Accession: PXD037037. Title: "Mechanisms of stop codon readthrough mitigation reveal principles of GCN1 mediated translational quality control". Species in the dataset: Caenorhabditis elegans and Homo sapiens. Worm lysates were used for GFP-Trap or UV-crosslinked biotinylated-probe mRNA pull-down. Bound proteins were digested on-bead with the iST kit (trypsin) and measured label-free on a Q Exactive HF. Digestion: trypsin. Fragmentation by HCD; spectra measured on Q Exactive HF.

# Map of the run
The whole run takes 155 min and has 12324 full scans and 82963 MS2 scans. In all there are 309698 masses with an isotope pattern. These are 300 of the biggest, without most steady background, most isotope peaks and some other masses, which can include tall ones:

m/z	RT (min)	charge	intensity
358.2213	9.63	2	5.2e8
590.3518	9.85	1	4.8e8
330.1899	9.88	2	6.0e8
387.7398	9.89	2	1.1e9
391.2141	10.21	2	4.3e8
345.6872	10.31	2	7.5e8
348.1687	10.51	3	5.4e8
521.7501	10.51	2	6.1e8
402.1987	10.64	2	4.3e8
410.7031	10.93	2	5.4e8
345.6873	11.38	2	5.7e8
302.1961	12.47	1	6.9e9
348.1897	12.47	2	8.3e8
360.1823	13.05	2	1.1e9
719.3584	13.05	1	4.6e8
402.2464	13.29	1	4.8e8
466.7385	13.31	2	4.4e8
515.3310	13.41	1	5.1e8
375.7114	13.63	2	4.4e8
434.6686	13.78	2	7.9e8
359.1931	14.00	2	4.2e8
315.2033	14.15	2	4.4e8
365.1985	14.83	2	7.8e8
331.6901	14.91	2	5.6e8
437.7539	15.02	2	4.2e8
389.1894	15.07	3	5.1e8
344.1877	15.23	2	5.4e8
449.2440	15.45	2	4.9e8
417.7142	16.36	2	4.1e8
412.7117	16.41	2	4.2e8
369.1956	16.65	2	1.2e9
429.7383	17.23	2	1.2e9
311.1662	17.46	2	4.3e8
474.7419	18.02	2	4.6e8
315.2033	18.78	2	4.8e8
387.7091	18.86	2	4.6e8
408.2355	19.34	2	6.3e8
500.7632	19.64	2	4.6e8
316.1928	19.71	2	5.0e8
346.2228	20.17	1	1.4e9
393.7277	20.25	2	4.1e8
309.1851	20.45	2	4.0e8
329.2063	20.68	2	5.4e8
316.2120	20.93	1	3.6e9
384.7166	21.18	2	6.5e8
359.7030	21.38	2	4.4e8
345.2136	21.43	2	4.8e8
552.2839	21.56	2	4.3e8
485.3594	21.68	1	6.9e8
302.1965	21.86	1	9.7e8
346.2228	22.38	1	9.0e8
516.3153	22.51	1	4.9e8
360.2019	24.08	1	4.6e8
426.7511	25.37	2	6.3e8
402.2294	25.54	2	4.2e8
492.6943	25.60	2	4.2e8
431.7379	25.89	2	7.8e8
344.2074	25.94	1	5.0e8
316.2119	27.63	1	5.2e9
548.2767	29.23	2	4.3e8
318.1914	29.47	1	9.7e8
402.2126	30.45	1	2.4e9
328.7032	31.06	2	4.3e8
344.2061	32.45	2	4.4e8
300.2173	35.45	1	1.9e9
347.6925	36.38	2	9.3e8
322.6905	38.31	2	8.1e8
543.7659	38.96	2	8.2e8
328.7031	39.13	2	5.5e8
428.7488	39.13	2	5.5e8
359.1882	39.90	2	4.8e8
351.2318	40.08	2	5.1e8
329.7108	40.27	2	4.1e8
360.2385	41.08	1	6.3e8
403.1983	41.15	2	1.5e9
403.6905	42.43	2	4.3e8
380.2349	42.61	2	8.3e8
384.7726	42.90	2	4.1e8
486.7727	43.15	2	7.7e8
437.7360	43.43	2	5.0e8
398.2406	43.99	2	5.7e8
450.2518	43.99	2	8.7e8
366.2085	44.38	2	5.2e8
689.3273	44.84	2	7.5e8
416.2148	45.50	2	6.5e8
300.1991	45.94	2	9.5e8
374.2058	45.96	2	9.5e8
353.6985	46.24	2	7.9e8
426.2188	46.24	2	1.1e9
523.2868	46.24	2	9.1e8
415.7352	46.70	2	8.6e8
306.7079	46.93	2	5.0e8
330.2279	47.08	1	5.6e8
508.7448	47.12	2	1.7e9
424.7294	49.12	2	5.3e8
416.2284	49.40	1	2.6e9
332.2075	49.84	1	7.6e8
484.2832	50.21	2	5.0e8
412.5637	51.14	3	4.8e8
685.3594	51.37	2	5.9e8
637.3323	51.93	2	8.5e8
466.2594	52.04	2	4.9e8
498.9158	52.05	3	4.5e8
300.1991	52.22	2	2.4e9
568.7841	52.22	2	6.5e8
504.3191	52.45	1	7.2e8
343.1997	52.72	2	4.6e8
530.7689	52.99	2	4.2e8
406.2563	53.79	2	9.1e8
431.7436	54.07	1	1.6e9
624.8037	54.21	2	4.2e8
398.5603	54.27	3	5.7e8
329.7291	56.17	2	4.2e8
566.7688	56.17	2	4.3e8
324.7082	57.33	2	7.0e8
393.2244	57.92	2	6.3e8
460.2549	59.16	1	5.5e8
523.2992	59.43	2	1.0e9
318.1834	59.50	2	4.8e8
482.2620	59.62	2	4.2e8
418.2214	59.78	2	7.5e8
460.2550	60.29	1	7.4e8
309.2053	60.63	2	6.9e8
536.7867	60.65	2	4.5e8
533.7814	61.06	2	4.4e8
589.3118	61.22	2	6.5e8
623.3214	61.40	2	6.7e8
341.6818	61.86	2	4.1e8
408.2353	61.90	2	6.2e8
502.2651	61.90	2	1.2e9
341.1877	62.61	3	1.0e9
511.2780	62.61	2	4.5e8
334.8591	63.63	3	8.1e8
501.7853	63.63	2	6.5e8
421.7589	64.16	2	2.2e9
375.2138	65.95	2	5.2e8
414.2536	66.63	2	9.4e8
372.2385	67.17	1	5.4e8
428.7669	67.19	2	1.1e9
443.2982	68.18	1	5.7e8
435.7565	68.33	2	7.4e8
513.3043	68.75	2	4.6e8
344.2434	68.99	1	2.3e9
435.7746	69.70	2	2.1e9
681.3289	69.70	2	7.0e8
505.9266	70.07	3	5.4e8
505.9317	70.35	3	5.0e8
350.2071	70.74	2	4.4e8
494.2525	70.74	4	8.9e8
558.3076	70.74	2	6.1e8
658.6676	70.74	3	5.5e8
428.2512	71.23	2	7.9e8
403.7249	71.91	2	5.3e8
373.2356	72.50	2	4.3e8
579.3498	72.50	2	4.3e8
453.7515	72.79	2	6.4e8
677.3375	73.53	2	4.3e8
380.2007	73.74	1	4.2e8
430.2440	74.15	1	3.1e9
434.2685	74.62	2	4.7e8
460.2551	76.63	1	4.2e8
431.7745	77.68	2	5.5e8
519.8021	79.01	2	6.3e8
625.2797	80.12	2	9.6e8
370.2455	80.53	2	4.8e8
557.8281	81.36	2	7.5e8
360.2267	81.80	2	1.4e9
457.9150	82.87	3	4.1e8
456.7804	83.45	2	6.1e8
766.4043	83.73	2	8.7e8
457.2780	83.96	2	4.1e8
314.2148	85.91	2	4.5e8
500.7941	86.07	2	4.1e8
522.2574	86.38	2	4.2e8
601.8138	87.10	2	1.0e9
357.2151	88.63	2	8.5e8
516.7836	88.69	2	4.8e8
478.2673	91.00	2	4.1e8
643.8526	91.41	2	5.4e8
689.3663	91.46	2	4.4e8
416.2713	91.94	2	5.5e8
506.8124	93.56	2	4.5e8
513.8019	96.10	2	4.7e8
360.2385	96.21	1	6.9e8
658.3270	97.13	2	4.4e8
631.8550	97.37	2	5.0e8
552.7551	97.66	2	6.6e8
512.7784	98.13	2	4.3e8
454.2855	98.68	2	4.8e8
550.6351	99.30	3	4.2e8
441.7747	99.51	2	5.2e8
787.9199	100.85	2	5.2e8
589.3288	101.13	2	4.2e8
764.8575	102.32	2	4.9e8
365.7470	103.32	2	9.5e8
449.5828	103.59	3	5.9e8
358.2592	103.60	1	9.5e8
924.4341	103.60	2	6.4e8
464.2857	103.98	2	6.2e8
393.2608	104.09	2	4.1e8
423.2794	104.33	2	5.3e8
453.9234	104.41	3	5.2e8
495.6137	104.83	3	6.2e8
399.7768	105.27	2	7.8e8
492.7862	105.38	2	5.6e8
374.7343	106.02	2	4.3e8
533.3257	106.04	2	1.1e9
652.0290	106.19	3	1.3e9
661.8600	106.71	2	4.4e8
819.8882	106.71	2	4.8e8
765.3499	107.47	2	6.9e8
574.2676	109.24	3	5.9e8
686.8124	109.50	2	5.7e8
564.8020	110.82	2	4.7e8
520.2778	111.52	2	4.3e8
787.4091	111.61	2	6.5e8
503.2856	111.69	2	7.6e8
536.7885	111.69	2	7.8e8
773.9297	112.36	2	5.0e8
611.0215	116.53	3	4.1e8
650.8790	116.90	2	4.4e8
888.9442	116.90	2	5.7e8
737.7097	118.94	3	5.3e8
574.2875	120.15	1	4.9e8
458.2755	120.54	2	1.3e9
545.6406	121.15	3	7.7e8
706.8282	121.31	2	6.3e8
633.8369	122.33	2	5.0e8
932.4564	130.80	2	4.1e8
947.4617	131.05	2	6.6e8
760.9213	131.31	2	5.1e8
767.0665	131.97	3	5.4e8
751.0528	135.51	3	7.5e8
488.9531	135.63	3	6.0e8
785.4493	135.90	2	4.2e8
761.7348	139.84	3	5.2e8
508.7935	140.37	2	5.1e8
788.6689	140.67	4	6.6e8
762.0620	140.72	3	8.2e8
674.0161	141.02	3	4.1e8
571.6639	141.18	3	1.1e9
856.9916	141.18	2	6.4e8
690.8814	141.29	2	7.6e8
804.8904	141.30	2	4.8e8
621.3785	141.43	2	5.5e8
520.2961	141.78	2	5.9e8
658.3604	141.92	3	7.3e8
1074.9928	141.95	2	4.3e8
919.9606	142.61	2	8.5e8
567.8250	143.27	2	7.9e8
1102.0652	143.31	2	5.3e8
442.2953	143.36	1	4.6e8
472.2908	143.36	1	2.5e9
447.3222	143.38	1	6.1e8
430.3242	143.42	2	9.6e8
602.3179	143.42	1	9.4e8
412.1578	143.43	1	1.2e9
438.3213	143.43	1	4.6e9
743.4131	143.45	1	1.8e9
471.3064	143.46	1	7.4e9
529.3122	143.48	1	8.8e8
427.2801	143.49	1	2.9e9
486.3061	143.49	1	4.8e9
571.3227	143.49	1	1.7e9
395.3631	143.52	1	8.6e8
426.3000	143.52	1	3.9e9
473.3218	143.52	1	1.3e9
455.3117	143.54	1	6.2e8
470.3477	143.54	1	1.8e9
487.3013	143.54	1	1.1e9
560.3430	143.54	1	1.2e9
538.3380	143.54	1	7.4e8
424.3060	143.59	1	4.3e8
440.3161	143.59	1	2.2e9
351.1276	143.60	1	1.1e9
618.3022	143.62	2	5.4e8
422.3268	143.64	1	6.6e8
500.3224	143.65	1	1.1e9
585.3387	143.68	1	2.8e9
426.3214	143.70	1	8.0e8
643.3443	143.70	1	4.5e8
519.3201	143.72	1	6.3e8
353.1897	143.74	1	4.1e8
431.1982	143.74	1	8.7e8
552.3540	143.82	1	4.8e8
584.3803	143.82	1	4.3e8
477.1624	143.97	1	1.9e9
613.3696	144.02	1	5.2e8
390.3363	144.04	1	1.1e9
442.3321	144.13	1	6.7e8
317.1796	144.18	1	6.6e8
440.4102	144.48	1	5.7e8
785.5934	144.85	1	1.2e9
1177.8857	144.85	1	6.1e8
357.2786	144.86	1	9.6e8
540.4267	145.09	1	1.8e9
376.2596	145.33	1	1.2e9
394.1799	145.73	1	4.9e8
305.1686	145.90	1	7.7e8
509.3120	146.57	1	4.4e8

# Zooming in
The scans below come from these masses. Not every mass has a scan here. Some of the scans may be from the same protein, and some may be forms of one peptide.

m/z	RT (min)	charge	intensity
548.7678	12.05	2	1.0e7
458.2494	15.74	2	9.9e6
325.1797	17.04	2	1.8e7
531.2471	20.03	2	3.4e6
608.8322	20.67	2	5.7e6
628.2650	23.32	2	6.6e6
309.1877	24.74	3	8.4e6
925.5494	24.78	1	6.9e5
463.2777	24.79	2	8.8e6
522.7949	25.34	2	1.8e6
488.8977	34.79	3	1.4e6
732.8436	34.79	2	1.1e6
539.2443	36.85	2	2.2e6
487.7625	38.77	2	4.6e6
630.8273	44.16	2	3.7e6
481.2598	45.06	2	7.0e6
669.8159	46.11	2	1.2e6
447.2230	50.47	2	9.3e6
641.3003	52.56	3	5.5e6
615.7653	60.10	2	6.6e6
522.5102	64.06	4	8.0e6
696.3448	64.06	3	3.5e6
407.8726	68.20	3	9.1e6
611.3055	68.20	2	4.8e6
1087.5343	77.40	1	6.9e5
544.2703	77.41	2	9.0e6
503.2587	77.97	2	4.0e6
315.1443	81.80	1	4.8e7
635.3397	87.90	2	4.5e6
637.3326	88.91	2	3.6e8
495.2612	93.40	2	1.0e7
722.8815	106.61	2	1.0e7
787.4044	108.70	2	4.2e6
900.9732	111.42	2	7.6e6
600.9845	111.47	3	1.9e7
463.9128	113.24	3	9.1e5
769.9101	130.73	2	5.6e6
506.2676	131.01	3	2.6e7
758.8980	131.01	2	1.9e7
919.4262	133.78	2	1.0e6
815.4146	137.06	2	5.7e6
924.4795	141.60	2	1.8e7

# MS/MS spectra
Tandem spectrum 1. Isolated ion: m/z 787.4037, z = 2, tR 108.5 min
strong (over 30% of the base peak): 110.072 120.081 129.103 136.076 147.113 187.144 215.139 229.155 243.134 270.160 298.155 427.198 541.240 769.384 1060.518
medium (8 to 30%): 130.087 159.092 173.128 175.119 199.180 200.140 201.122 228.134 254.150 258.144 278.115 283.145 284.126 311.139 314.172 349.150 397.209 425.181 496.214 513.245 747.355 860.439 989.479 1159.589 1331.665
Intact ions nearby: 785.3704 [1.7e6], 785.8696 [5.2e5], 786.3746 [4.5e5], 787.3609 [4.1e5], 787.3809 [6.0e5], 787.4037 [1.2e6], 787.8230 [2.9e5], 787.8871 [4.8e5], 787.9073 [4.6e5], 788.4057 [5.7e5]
Match: LEATVAEINDELEK
Confidence: confident
Runners-up: -
What each peak is: 129.103 y1-H2O, 130.087 y1-NH3, 147.113 y1, 215.139 a2, 243.134 b2, 258.144 y2-H2O, 314.172 b3, 397.209 b4-H2O, 747.355 y6, 860.439 y7, 989.479 y8, 1060.518 y9, 1159.589 y10, 1331.665 y12

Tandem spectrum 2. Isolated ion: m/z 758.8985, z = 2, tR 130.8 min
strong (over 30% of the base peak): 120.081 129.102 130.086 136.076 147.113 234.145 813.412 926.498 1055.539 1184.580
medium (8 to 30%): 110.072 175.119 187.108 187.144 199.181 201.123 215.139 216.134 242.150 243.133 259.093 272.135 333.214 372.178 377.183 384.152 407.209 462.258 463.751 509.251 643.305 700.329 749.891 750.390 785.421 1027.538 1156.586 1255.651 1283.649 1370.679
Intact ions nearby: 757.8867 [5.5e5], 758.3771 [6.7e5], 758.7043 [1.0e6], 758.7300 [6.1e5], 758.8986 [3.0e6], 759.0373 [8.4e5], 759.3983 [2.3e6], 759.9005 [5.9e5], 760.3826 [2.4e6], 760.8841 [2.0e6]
Match: RDELEGILEEVSK
Confidence: confident
Runners-up: -
What each peak is: 129.102 y1-H2O, 130.086 y1-NH3, 147.113 y1, 187.108 VS internal, 215.139 EL-CO internal, 216.134 y2-H2O, 234.145 y2, 243.133 EL internal, 259.093 EE internal, 272.135 b2, 333.214 y3, 372.178 ELE internal, 384.152 b3-NH3, 407.209 b7++, 462.258 y4, 463.751 b8++, 643.305 b5, 700.329 b6, 749.891 parent-H2O++, 750.390 parent-NH3++, 785.421 a7, 813.412 b7, 926.498 b8, 1027.538 a9, 1055.539 b9, 1156.586 a10, 1184.580 b10, 1255.651 a11, 1283.649 b11, 1370.679 b12

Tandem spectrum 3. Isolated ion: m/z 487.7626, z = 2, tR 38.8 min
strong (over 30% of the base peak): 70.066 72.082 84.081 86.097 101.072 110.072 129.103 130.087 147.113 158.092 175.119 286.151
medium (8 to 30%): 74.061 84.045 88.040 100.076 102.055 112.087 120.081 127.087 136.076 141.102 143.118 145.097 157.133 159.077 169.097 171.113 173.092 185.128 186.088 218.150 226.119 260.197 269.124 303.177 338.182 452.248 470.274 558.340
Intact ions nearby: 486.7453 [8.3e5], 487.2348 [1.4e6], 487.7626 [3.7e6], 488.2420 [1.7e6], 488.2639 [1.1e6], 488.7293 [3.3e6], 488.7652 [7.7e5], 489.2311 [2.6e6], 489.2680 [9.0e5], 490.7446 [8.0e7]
Match: NAVVEVTDK
Confidence: tentative
Runners-up: -
What each peak is: 72.082 V immonium, 74.061 T immonium, 84.045 E-H2O immonium, 84.081 K-NH3 immonium, 88.040 D immonium, 102.055 E immonium, 129.103 y1-H2O, 130.087 y1-NH3, 147.113 y1, 158.092 a2, 186.088 b2

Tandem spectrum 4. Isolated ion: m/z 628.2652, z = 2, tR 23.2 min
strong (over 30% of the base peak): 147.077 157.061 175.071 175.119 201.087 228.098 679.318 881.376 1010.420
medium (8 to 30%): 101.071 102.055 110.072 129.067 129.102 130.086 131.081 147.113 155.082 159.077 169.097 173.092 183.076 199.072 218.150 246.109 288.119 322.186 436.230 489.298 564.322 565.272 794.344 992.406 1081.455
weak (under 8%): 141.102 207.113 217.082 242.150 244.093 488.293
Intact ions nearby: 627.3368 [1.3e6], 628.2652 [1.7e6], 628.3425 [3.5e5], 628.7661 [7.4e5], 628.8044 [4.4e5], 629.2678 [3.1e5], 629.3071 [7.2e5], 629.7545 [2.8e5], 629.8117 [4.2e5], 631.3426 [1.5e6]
Match: SSAESDNENFR
Confidence: confident
Runners-up: -
What each peak is: 102.055 E immonium, 131.081 SA-CO internal, 147.077 a2, 157.061 b2-H2O, 159.077 SA internal, 173.092 AE-CO internal, 175.071 b2, 175.119 y1, 183.076 AE-H2O internal, 199.072 ES-H2O internal, 201.087 AE internal, 217.082 ES internal, 228.098 b3-H2O, 244.093 NE internal, 246.109 b3, 288.119 SAE internal, 322.186 y2, 436.230 y3, 565.272 y4, 679.318 y5, 794.344 y6, 881.376 y7, 992.406 y8-H2O, 1010.420 y8, 1081.455 y9

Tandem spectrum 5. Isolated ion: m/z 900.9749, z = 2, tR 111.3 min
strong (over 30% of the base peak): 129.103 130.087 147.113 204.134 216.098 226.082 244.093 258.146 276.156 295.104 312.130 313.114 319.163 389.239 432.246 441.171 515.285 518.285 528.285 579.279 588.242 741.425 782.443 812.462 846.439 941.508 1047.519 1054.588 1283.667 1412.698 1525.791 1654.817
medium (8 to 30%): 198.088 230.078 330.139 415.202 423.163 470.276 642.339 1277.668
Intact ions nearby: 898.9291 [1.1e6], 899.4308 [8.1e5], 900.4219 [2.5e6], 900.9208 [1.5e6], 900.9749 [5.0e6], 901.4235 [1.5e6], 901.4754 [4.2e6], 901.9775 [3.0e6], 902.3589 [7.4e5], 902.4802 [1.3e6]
Match: ARLEATVAEINDELEK
Confidence: confident
Runners-up: -
What each peak is: 129.103 y1-H2O, 130.087 y1-NH3, 147.113 y1, 230.078 ND internal, 258.146 y2-H2O, 276.156 y2, 389.239 y3, 470.276 b4, 518.285 y4, 642.339 b12++, 741.425 b7, 812.462 b8, 941.508 b9, 1054.588 b10, 1283.667 b12, 1412.698 b13, 1525.791 b14, 1654.817 b15

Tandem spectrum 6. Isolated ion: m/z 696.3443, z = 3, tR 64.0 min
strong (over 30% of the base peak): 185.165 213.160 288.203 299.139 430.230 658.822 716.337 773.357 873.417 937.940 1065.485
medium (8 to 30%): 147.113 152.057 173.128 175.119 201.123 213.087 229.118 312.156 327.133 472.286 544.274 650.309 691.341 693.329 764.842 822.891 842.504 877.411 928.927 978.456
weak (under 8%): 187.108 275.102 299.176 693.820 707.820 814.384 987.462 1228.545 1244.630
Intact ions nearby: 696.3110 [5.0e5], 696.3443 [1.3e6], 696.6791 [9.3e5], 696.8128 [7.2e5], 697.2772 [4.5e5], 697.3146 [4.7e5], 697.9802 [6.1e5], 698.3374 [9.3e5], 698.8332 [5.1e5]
Match: LVETVNN(deam)NFSERHEEIR
Confidence: fairly confident
Runners-up: -
What each peak is: 173.128 TV-CO internal, 175.119 y1, 185.165 a2, 201.123 TV internal, 213.160 b2, 229.118 VE internal, 288.203 y2, 650.309 y10-NH3++, 658.822 y10++, 707.820 y11-NH3++, 716.337 y11++, 764.842 y12-NH3++, 773.357 y12++, 814.384 y13-NH3++, 822.891 y13++, 873.417 y14++, 928.927 y15-H2O++, 937.940 y15++, 987.462 y16++

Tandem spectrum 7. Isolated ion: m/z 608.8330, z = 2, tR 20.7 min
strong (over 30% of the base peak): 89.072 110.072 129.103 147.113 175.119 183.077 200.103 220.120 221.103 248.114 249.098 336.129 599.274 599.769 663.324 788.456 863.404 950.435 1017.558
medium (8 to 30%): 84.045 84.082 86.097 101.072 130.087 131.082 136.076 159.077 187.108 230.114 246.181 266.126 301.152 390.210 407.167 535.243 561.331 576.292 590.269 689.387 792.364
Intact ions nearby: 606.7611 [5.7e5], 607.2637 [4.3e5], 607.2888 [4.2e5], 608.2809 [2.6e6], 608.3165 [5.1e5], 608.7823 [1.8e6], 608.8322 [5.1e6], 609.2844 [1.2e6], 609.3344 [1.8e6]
Match: AQTQVQK(cm)EVK
Confidence: leaning
Runners-up: -
What each peak is: 84.045 E-H2O immonium, 84.082 K-NH3 immonium, 101.072 Q immonium, 129.103 y1-H2O, 130.087 y1-NH3, 147.113 y1, 183.077 b2-NH3, 200.103 b2, 246.181 y2, 301.152 b3, 561.331 y4, 689.387 y5, 788.456 y6, 1017.558 y8

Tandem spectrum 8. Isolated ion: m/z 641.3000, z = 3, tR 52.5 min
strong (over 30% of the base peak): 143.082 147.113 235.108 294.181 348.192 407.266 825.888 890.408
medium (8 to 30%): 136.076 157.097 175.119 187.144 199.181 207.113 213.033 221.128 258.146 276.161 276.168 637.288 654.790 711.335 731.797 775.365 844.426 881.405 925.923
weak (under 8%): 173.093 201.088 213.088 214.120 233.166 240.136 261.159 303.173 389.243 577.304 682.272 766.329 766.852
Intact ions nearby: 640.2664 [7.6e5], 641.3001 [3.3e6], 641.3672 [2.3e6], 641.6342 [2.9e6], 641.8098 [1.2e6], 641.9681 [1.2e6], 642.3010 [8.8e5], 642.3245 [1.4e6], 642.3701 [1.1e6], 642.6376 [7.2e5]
Match: not identified

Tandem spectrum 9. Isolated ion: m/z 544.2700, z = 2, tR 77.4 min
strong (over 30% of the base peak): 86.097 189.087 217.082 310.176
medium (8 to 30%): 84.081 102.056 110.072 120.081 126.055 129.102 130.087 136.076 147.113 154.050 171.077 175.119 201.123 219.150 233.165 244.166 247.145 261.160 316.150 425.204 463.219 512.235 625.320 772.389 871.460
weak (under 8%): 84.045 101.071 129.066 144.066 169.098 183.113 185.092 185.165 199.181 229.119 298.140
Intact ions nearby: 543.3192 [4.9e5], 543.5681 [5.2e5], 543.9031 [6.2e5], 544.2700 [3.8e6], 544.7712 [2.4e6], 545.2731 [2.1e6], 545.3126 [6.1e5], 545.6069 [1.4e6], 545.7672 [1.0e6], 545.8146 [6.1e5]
Match: SEVFISDYK
Confidence: confident
Runners-up: -
What each peak is: 84.045 E-H2O immonium, 84.081 K-NH3 immonium, 86.097 L/I immonium, 102.056 E immonium, 120.081 F immonium, 129.102 y1-H2O, 130.087 y1-NH3, 136.076 Y immonium, 147.113 y1, 183.113 IS-H2O internal, 189.087 a2, 201.123 IS internal, 217.082 b2, 219.150 VF-CO internal, 229.119 EV internal, 233.165 FI-CO internal, 247.145 VF internal, 261.160 FI internal, 298.140 b3-H2O, 310.176 y2, 316.150 b3, 425.204 y3, 463.219 b4, 512.235 y4, 625.320 y5, 772.389 y6, 871.460 y7

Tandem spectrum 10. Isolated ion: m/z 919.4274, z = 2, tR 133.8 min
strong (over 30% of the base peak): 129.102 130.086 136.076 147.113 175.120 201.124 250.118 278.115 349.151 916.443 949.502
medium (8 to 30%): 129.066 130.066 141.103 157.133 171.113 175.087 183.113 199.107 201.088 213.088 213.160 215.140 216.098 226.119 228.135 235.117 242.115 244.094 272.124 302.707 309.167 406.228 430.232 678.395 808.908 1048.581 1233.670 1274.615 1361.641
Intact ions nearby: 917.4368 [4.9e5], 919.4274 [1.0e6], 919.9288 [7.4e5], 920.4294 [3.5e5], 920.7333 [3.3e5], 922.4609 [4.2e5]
Match: NYAQSMNISFFETSAK
Confidence: fairly confident
Runners-up: -
What each peak is: 129.102 y1-H2O, 130.086 y1-NH3, 136.076 Y immonium, 147.113 y1, 201.124 y2-NH3, 216.098 QS internal, 228.135 NI internal, 250.118 a2, 278.115 b2, 349.151 b3, 406.228 y4, 916.443 y8, 1274.615 y11, 1361.641 y12

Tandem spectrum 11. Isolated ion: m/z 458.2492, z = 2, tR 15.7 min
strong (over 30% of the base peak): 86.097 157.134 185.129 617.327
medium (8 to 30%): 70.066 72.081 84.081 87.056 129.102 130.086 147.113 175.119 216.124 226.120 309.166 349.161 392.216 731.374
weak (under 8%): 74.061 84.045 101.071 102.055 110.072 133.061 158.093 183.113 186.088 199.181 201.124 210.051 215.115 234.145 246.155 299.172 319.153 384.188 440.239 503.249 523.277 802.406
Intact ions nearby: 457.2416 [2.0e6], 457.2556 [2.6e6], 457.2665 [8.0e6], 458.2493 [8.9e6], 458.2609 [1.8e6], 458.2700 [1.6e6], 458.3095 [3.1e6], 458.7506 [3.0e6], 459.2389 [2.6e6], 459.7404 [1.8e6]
Match: LANPQSASK
Confidence: confident
Runners-up: -
What each peak is: 70.066 P immonium, 84.045 Q-NH3 immonium, 84.081 K-NH3 immonium, 86.097 L/I immonium, 87.056 N immonium, 101.071 Q immonium, 129.102 y1-H2O, 130.086 y1-NH3, 147.113 y1, 157.134 a2, 158.093 AN-CO internal, 185.129 b2, 186.088 AN internal, 226.120 PQ internal, 234.145 y2, 299.172 b3, 309.166 y6++, 384.188 PQSA internal, 392.216 y4, 503.249 y5-NH3, 617.327 y6, 731.374 y7, 802.406 y8

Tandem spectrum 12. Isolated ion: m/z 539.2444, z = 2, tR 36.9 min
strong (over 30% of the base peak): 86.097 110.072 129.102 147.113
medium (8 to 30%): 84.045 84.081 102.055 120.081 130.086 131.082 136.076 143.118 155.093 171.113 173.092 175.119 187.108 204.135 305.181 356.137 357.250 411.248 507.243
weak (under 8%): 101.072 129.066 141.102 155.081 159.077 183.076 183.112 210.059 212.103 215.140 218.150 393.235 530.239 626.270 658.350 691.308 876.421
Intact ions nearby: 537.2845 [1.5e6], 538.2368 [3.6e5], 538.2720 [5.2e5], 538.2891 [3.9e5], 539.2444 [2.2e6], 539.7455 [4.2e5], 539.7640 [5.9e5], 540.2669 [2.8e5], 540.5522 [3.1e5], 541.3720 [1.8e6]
Match: HW(diox)GGGVM(ox)SAK
Confidence: fairly confident
Runners-up: -
What each peak is: 84.081 K-NH3 immonium, 110.072 H immonium, 129.102 y1-H2O, 130.086 y1-NH3, 147.113 y1, 218.150 y2, 305.181 y3, 356.137 b2, 507.243 parent-CH4SO++, 530.239 parent-H2O++, 626.270 b6, 658.350 y8-CH4SO, 876.421 y9-CH4SO

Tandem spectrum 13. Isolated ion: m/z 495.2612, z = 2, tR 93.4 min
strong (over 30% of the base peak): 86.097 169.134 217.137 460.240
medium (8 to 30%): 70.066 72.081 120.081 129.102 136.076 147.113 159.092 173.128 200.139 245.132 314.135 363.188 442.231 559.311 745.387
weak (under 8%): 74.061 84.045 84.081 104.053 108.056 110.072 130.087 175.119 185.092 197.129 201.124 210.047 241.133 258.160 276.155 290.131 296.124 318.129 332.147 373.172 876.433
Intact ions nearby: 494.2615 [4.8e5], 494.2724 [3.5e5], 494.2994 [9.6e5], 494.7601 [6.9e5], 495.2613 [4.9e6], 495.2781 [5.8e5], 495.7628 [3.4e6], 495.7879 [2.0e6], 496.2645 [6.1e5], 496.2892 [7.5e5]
Match: LMWVPSEK
Confidence: confident
Runners-up: -
What each peak is: 70.066 P immonium, 72.081 V immonium, 84.045 E-H2O immonium, 84.081 K-NH3 immonium, 86.097 L/I immonium, 104.053 M immonium, 129.102 y1-H2O, 130.087 y1-NH3, 147.113 y1, 159.092 W immonium, 169.134 VP-CO internal, 185.092 PS internal, 197.129 VP internal, 217.137 a2, 245.132 b2, 276.155 y2, 290.131 MW-CO internal, 296.124 PSE-H2O internal, 314.135 PSE internal, 318.129 MW internal, 363.188 y3, 442.231 y4-H2O, 460.240 y4, 559.311 y5, 745.387 y6, 876.433 y7

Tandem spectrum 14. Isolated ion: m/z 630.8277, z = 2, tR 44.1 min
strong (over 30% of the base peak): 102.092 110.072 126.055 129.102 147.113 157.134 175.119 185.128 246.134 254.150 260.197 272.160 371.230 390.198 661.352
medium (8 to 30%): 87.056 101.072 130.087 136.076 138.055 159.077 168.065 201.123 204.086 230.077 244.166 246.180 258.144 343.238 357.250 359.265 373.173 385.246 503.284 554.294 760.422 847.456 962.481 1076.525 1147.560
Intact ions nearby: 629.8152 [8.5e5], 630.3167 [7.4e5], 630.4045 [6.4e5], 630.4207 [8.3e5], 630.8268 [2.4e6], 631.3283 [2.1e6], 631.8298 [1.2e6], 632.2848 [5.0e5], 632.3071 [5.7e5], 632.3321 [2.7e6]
Match: IANDSVGTINEK
Confidence: confident
Runners-up: -
What each peak is: 87.056 N immonium, 129.102 y1-H2O, 130.087 y1-NH3, 147.113 y1, 157.134 a2, 185.128 b2, 254.150 GTI-H2O internal, 258.144 y2-H2O, 272.160 GTI internal, 371.230 VGTI internal, 373.173 y3-NH3, 390.198 y3, 503.284 y4, 661.352 y6, 760.422 y7, 847.456 y8, 962.481 y9, 1076.525 y10, 1147.560 y11

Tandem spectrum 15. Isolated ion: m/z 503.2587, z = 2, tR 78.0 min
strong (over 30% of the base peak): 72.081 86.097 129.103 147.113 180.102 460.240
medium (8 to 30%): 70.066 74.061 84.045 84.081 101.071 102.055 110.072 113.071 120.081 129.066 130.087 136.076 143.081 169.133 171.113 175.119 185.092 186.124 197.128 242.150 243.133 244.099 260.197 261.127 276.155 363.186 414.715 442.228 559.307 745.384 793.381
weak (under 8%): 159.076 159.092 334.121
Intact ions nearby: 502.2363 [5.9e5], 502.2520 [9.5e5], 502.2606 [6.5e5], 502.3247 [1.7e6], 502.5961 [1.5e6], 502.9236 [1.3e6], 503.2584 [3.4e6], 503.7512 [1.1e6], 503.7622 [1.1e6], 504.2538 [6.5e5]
Compared with scan 13, the neutral mass is about 16.00 Da heavier. Shared peaks include that scan's y1, y2, y3, y4, y5 and y6. Moved by the same mass: scan 13's b2 to 261.127.
Match: LM(ox)WVPSEK
Confidence: confident
Runners-up: -
What each peak is: 70.066 P immonium, 72.081 V immonium, 84.045 E-H2O immonium, 84.081 K-NH3 immonium, 86.097 L/I immonium, 102.055 E immonium, 129.103 y1-H2O, 130.087 y1-NH3, 147.113 y1, 159.092 W immonium, 185.092 PS internal, 197.128 b2-CH4SO, 261.127 b2, 276.155 y2, 334.121 M(ox)W internal, 363.186 y3, 442.228 y4-H2O, 460.240 y4, 559.307 y5, 745.384 y6

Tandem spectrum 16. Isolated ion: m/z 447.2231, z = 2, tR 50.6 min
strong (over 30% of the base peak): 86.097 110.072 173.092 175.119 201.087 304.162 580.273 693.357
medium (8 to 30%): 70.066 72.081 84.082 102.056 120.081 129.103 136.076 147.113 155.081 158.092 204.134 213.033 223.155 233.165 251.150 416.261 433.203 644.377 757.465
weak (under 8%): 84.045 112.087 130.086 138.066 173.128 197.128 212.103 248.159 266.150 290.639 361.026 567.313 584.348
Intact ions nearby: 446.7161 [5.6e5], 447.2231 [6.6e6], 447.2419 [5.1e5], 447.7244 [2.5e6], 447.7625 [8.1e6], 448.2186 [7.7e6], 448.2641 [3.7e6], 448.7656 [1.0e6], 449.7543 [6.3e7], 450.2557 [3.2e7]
Match: AEIFEER
Confidence: confident
Runners-up: -
What each peak is: 84.045 E-H2O immonium, 86.097 L/I immonium, 102.056 E immonium, 112.087 R-NH3 immonium, 120.081 F immonium, 158.092 y1-NH3, 173.092 a2, 175.119 y1, 201.087 b2, 290.639 y4++, 304.162 y2, 433.203 y3, 580.273 y4, 693.357 y5

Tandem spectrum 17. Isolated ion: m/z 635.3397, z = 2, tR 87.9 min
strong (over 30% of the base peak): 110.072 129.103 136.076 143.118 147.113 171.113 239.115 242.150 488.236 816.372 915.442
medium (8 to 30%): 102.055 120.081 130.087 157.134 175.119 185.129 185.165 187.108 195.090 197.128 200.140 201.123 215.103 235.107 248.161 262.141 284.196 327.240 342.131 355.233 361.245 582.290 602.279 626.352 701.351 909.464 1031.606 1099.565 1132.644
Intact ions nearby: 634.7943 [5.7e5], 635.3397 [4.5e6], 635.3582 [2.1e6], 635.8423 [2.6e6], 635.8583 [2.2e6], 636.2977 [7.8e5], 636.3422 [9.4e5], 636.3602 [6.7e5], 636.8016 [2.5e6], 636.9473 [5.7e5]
Match: AVALVDVNPEDK
Confidence: confident
Runners-up: -
What each peak is: 102.055 E immonium, 129.103 y1-H2O, 130.087 y1-NH3, 143.118 a2, 147.113 y1, 157.134 AL-CO internal, 171.113 b2, 185.129 AL internal, 187.108 VD-CO internal, 215.103 VD internal, 242.150 b3, 262.141 y2, 284.196 VAL internal, 327.240 a4, 342.131 PED internal, 355.233 b4, 488.236 y4, 602.279 y5, 701.351 y6, 816.372 y7, 915.442 y8, 1099.565 y10

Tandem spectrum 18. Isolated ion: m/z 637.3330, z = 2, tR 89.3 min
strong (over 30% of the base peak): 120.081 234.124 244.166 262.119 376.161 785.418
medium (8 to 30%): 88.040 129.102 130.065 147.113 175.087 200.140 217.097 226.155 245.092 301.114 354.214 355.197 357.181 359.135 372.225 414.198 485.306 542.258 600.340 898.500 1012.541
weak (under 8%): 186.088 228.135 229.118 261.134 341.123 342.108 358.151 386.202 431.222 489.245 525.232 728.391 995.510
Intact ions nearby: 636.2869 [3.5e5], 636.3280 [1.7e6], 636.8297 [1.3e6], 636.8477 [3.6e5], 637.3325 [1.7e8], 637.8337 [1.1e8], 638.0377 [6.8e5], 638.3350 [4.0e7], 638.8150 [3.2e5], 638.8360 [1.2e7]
Match: NFNIGQDIQPK
Confidence: confident
Runners-up: -
What each peak is: 88.040 D immonium, 120.081 F immonium, 129.102 y1-H2O, 147.113 y1, 186.088 GQ internal, 200.140 NI-CO internal, 226.155 y2-H2O, 228.135 NI internal, 229.118 DI internal, 234.124 a2, 244.166 y2, 245.092 b2-NH3, 262.119 b2, 301.114 GQD internal, 354.214 y3-H2O, 355.197 y3-NH3, 358.151 b3-H2O, 359.135 b3-NH3, 372.225 y3, 376.161 b3, 414.198 IGQD internal, 485.306 y4, 489.245 b4, 600.340 y5, 728.391 y6, 785.418 y7, 898.500 y8, 995.510 y9-NH3, 1012.541 y9

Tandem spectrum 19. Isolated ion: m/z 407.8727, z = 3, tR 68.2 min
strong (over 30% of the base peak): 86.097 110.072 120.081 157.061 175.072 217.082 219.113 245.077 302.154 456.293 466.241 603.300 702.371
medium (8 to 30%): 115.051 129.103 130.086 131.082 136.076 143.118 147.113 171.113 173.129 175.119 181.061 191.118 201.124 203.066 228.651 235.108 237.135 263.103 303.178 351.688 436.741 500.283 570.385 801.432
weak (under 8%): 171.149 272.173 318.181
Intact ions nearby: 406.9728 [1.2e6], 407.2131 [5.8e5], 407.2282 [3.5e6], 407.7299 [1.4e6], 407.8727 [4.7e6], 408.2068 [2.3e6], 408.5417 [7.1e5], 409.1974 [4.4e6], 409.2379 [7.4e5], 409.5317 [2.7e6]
Match: SDFAVVHYAGR
Confidence: confident
Runners-up: -
What each peak is: 110.072 H immonium, 120.081 F immonium, 136.076 Y immonium, 143.118 AV-CO internal, 171.113 AV internal, 175.072 a2, 175.119 y1, 191.118 FA-CO internal, 203.066 b2, 219.113 FA internal, 235.108 YA internal, 237.135 VH internal, 263.103 DF internal, 302.154 y5++, 303.178 y3, 318.181 FAV internal, 351.688 y6++, 436.741 y8++, 466.241 y4, 603.300 y5, 702.371 y6, 801.432 y7

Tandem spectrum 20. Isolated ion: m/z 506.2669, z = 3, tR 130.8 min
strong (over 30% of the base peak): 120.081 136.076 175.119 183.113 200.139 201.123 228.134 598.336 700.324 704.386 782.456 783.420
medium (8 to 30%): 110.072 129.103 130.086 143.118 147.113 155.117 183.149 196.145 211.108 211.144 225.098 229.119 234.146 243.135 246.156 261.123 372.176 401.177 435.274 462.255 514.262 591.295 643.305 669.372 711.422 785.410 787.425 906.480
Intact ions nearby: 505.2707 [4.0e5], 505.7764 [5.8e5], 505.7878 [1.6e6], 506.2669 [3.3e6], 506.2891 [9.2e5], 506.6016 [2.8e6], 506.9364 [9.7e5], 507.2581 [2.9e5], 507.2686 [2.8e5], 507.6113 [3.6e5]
Same neutral mass as scan 2, in a different charge state and at about the same time. Shared peaks include that scan's b5, b6, y1, y2 and y4.
Match: RDELEGILEEVSK
Confidence: confident
Runners-up: -
What each peak is: 129.103 y1-H2O, 130.086 y1-NH3, 147.113 y1, 234.146 y2, 372.176 ELE internal, 401.177 b3, 462.255 y4, 514.262 b4, 591.295 y5, 643.305 b5, 700.324 b6, 704.386 y6

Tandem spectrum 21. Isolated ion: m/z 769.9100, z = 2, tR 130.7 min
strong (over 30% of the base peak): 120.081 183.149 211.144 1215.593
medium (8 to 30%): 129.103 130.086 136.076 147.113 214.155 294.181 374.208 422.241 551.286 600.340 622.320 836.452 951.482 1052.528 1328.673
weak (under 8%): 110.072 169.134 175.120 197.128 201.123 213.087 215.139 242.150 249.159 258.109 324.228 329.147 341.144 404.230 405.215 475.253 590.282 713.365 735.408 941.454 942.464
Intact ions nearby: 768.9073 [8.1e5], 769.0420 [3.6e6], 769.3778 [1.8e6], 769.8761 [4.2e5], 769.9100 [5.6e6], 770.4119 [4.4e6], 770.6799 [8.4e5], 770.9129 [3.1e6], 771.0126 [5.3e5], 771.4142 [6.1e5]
Match: IPIYTDTIAEQFK
Confidence: confident
Runners-up: -
What each peak is: 120.081 F immonium, 129.103 y1-H2O, 130.086 y1-NH3, 136.076 Y immonium, 147.113 y1, 183.149 a2, 197.128 TI-H2O internal, 211.144 b2, 215.139 TI internal, 258.109 EQ internal, 294.181 y2, 324.228 b3, 329.147 AEQ internal, 374.208 PIY internal, 404.230 y3-H2O, 405.215 y3-NH3, 422.241 y3, 475.253 PIYT internal, 551.286 y4, 590.282 PIYTD internal, 622.320 y5, 713.365 y12++, 735.408 y6, 836.452 y7, 951.482 y8, 1052.528 y9, 1215.593 y10, 1328.673 y11

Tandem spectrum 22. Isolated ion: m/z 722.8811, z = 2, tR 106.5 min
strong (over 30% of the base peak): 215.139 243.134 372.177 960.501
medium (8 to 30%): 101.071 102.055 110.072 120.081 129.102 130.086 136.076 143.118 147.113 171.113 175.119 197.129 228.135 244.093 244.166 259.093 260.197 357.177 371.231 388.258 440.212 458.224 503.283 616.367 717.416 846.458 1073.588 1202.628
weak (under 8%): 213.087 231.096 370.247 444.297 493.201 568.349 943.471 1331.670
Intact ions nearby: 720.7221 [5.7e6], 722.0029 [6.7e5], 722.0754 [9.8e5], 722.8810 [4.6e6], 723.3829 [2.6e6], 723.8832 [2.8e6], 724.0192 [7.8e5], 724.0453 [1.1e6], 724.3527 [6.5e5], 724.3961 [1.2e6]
Match: IEELNETIDQLK
Confidence: confident
Runners-up: -
What each peak is: 101.071 Q immonium, 102.055 E immonium, 129.102 y1-H2O, 130.086 y1-NH3, 147.113 y1, 213.087 ET-H2O internal, 215.139 a2, 228.135 LN internal, 231.096 ET internal, 243.134 b2, 244.093 NE internal, 259.093 EE internal, 260.197 y2, 357.177 ELN internal, 370.247 y3-H2O, 371.231 y3-NH3, 372.177 b3, 388.258 y3, 458.224 LNET internal, 503.283 y4, 616.367 y5, 717.416 y6, 846.458 y7, 943.471 y8-NH3, 960.501 y8, 1073.588 y9, 1202.628 y10, 1331.670 y11

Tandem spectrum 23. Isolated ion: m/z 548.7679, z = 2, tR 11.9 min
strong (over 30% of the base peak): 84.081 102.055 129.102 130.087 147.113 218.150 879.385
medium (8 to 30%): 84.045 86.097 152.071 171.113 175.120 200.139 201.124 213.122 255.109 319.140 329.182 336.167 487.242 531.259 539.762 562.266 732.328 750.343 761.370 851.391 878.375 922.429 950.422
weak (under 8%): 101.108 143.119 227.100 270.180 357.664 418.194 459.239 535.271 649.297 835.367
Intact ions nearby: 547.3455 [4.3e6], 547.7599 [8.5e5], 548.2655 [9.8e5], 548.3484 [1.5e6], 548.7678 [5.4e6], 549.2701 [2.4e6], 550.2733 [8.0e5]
Match: no peptide assigned

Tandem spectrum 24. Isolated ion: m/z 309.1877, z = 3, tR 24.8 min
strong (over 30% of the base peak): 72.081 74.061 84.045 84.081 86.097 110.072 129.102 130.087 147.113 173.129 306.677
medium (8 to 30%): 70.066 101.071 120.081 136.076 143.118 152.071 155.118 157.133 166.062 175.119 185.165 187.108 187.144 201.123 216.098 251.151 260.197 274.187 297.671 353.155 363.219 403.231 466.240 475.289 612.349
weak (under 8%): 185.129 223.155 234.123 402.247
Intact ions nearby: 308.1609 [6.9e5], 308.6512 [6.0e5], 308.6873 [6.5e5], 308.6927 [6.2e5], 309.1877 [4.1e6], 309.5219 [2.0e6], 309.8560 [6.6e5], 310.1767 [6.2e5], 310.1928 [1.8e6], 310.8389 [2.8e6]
Match: TVLHSQLK
Confidence: confident
Runners-up: -
What each peak is: 72.081 V immonium, 74.061 y1++, 84.045 Q-NH3 immonium, 84.081 K-NH3 immonium, 86.097 L/I immonium, 101.071 Q immonium, 110.072 H immonium, 129.102 y1-H2O, 130.087 y1-NH3, 147.113 y1, 173.129 a2, 201.123 b2, 216.098 SQ internal, 223.155 LH-CO internal, 251.151 LH internal, 260.197 y2, 297.671 y5-H2O++, 306.677 y5++, 353.155 HSQ internal, 363.219 y6++, 466.240 LHSQ internal, 475.289 y4, 612.349 y5

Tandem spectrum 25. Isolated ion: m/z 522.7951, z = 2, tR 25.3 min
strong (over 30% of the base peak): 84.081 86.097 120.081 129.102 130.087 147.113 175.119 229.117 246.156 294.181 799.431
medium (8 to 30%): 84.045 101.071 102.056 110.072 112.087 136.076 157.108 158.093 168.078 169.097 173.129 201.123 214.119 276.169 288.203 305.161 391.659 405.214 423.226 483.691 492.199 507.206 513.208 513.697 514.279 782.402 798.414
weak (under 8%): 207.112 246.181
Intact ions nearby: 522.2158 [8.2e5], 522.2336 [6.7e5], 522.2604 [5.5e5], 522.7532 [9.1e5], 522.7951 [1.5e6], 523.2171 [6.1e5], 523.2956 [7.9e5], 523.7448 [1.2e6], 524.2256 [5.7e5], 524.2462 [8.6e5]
Match: RVVLESDAR
Confidence: fairly confident
Runners-up: -
What each peak is: 84.045 E-H2O immonium, 86.097 L/I immonium, 102.056 E immonium, 112.087 R-NH3 immonium, 157.108 y1-H2O, 158.093 y1-NH3, 175.119 y1, 246.156 y2, 514.279 parent-NH3++, 782.402 b7-NH3, 799.431 b7

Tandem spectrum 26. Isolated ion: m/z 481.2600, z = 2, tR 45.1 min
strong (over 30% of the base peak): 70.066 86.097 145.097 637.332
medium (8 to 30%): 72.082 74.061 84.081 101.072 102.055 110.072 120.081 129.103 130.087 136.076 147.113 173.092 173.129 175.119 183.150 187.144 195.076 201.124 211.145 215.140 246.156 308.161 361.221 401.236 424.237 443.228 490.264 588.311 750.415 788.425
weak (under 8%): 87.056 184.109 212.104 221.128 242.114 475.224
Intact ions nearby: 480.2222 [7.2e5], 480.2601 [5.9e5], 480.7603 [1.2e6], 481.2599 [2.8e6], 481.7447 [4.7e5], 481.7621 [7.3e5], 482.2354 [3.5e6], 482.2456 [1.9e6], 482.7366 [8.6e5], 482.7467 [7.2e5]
Match: NPLFEK(cm)R
Confidence: leaning
Runners-up: -
What each peak is: 70.066 P immonium, 86.097 L/I immonium, 87.056 a1, 102.055 E immonium, 120.081 F immonium, 175.119 y1, 183.150 PL-CO internal, 184.109 a2, 195.076 b2-NH3, 211.145 PL internal, 212.104 b2, 308.161 b3-NH3, 361.221 y2, 424.237 y6++, 490.264 y3, 637.332 y4, 750.415 y5

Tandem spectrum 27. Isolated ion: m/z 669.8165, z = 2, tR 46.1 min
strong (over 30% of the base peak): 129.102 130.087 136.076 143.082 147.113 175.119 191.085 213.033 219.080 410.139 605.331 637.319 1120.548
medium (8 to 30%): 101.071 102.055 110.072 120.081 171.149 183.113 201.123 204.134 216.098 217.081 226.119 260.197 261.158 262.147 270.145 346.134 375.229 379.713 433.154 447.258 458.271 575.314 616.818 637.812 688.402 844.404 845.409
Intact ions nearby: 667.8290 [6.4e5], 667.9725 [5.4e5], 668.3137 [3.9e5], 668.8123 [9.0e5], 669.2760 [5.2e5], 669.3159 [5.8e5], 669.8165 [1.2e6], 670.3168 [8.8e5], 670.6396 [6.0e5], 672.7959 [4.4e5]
Match: SMSSEEIQSVNK
Confidence: confident
Runners-up: -
What each peak is: 101.071 Q immonium, 102.055 E immonium, 129.102 y1-H2O, 130.087 y1-NH3, 147.113 y1, 191.085 a2, 219.080 b2, 261.158 y2, 433.154 SSEE internal, 447.258 y4, 575.314 y5, 688.402 y6, 1120.548 y10

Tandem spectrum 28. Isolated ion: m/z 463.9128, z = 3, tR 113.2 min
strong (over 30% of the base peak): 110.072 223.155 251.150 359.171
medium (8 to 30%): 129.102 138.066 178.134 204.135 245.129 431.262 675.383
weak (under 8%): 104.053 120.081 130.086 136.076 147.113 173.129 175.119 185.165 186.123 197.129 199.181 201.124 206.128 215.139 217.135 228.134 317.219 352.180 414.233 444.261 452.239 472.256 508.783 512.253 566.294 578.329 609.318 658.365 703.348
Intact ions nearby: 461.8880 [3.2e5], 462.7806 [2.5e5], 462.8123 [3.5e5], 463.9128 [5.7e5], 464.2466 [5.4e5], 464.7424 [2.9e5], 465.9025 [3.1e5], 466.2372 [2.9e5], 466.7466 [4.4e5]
Match: ELMLSLHEYVR
Confidence: confident
Runners-up: -
What each peak is: 104.053 M immonium, 110.072 H immonium, 136.076 Y immonium, 175.119 y1, 215.139 a2, 352.180 y5++, 452.239 y7++, 508.783 y8++, 566.294 y4, 703.348 y5

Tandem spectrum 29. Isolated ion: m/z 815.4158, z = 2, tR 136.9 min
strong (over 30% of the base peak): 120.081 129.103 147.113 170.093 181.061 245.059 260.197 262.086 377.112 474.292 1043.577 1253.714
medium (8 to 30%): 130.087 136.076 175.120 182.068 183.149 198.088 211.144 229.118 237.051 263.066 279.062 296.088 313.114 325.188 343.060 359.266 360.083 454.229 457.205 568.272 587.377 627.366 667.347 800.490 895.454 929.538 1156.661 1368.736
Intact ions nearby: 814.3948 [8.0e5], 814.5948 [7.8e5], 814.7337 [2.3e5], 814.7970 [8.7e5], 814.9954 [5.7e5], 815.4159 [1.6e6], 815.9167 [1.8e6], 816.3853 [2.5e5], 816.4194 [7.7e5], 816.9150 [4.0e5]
Match: NM(ox)DPLNENVIDVLK
Confidence: confident
Runners-up: -
What each peak is: 129.103 y1-H2O, 130.087 y1-NH3, 147.113 y1, 183.149 PL-CO internal, 198.088 b2-CH4SO, 211.144 PL internal, 229.118 ID internal, 245.059 b2-NH3, 260.197 y2, 262.086 b2, 313.114 b3-CH4SO, 325.188 PLN internal, 359.266 y3, 360.083 b3-NH3, 377.112 b3, 454.229 PLNE internal, 457.205 NENV internal, 474.292 y4, 568.272 PLNEN internal, 587.377 y5, 627.366 y11++, 800.490 y7, 929.538 y8, 1043.577 y9, 1156.661 y10, 1253.714 y11, 1368.736 y12

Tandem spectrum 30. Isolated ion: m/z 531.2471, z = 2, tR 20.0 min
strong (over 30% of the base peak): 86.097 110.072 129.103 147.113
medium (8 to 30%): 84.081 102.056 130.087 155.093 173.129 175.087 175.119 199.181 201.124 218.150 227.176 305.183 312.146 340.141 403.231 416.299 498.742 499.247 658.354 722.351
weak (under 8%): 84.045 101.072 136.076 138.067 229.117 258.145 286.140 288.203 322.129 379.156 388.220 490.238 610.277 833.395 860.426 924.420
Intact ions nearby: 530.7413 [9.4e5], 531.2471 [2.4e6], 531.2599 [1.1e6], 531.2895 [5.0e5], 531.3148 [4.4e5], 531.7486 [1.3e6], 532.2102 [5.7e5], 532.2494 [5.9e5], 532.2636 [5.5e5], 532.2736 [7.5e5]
Compared with scan 12, the neutral mass is about 15.99 Da lighter. Recurring here: scan 12's y1, y2 and y3. Moved by the same mass: scan 12's b2 to 340.141, b6 to 610.277.
Match: HW(ox)GGGVM(ox)SAK
Confidence: fairly confident
Runners-up: -
What each peak is: 84.081 K-NH3 immonium, 110.072 H immonium, 129.103 y1-H2O, 130.087 y1-NH3, 147.113 y1, 201.124 y2-NH3, 218.150 y2, 305.183 y3, 312.146 a2, 322.129 b2-H2O, 340.141 b2, 379.156 b7++, 388.220 y4-CH4SO, 499.247 parent-CH4SO++, 610.277 b6, 658.354 y8-CH4SO, 722.351 y8, 860.426 y9-CH4SO, 924.420 y9

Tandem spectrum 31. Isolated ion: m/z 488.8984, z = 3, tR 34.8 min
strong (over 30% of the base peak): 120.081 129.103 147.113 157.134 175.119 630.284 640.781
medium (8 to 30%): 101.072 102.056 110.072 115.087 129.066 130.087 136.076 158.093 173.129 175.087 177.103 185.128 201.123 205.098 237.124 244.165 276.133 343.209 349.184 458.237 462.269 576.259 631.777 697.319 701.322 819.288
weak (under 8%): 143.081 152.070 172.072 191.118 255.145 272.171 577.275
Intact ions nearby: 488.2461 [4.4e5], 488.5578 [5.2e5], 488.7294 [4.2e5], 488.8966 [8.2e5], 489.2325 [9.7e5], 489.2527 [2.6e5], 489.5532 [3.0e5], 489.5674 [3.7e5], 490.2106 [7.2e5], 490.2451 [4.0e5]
Match: ALEERC(cam)EDLSSR
Confidence: fairly confident
Runners-up: -
What each peak is: 102.056 E immonium, 157.134 a2, 158.093 y1-NH3, 175.119 y1, 185.128 b2, 349.184 y3, 462.269 y4, 576.259 y9++, 631.777 y10-H2O++, 640.781 y10++, 697.319 y11++

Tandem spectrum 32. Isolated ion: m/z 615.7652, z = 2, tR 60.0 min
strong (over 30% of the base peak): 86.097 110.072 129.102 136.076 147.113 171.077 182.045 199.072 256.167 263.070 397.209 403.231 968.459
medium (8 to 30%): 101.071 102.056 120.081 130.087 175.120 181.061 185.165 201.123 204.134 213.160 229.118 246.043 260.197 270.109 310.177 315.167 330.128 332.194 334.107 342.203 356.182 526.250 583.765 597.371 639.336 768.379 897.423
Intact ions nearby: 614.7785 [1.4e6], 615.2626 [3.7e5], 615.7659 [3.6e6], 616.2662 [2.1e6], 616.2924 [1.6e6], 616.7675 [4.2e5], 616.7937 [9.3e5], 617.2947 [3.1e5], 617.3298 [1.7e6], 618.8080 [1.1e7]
Match: DM(ox)AEELESYK
Confidence: confident
Runners-up: -
What each peak is: 86.097 L/I immonium, 102.056 E immonium, 129.102 y1-H2O, 130.087 y1-NH3, 136.076 Y immonium, 147.113 y1, 199.072 b2-CH4SO, 263.070 b2, 270.109 b3-CH4SO, 310.177 y2, 330.128 AEE internal, 334.107 b3, 397.209 y3, 526.250 y4, 583.765 parent-CH4SO++, 639.336 y5, 768.379 y6, 897.423 y7, 968.459 y8

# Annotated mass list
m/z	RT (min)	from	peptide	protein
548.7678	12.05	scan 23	unknown	-
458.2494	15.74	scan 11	LANPQSASK	rab-35
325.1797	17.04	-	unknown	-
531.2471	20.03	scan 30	HW(ox)GGGVM(ox)SAK	rpl-7A
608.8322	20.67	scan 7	AQTQVQK(cm)EVK (uncertain)	rpl-7A, if the peptide is right
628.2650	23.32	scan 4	SSAESDNENFR	nmy-2
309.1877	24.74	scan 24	TVLHSQLK	nmy-2
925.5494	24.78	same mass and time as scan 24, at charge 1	TVLHSQLK	nmy-2
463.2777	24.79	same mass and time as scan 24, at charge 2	TVLHSQLK	nmy-2
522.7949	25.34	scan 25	RVVLESDAR	rab-35
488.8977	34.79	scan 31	ALEERC(cam)EDLSSR	nmy-2
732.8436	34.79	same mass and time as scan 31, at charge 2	ALEERC(cam)EDLSSR	nmy-2
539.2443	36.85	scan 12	HW(diox)GGGVM(ox)SAK	rpl-7A
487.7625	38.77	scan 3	NAVVEVTDK (uncertain)	cas-2, if the peptide is right
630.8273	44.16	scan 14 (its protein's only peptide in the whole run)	IANDSVGTINEK	scpl-1 (rests on one peptide)
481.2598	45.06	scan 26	NPLFEK(cm)R (uncertain)	rpl-7A (or a close relative), if the peptide is right
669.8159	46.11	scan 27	SMSSEEIQSVNK	C11D2.7
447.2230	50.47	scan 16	AEIFEER	nmy-2
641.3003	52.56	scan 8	unknown	-
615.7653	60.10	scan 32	DM(ox)AEELESYK	nmy-2
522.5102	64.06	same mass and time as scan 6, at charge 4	LVETVNN(deam)NFSERHEEIR	rpl-7A
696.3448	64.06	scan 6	LVETVNN(deam)NFSERHEEIR	rpl-7A
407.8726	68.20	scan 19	SDFAVVHYAGR	nmy-2
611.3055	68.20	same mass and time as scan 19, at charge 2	SDFAVVHYAGR	nmy-2
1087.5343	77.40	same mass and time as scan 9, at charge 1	SEVFISDYK	nmy-2
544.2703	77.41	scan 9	SEVFISDYK	nmy-2
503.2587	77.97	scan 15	LM(ox)WVPSEK	nmy-2
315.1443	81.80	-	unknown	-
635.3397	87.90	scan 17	AVALVDVNPEDK	rpl-7A
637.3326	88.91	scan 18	NFNIGQDIQPK	rpl-7A
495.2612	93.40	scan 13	LMWVPSEK	nmy-2
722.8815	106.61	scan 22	IEELNETIDQLK	nmy-2
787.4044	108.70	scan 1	LEATVAEINDELEK	nmy-2
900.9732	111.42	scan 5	ARLEATVAEINDELEK	nmy-2
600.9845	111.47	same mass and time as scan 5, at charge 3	ARLEATVAEINDELEK	nmy-2
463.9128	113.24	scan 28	ELMLSLHEYVR	cas-2
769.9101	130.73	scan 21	IPIYTDTIAEQFK	nmy-2
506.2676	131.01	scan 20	RDELEGILEEVSK	nmy-2
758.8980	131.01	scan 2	RDELEGILEEVSK	nmy-2
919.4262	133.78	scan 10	NYAQSMNISFFETSAK	rab-35
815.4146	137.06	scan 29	NM(ox)DPLNENVIDVLK	nmy-2
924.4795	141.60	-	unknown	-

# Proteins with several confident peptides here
- Scans 1, 2, 4, 5, 9, 13, 15, 16, 19, 20, 21, 22, 24, 29, 31 and 32: 14 peptides of Non-muscle myosin heavy chain II (nmy-2, Q22869). These scans cover residues 34-41, 132-144, 582-592, 604-617, 881-889, 914-920, 927-939, 1013-1024, 1040-1055, 1153-1162, 1172-1179, 1215-1226 and 1237-1247 of its 2003 residues.
- Scans 6, 12, 17, 18 and 30: 4 peptides of Large ribosomal subunit protein eL8 (rpl-7A, Q966C6). These scans cover residues 39-49, 202-213, 219-235 and 237-246 of its 265 residues. Scans 7 and 26 may belong here too.
- Scans 10, 11 and 25: 3 peptides of Ras-related protein Rab-35 (rab-35, Q9U2C3). These scans cover residues 130-154 and 175-183 of its 209 residues.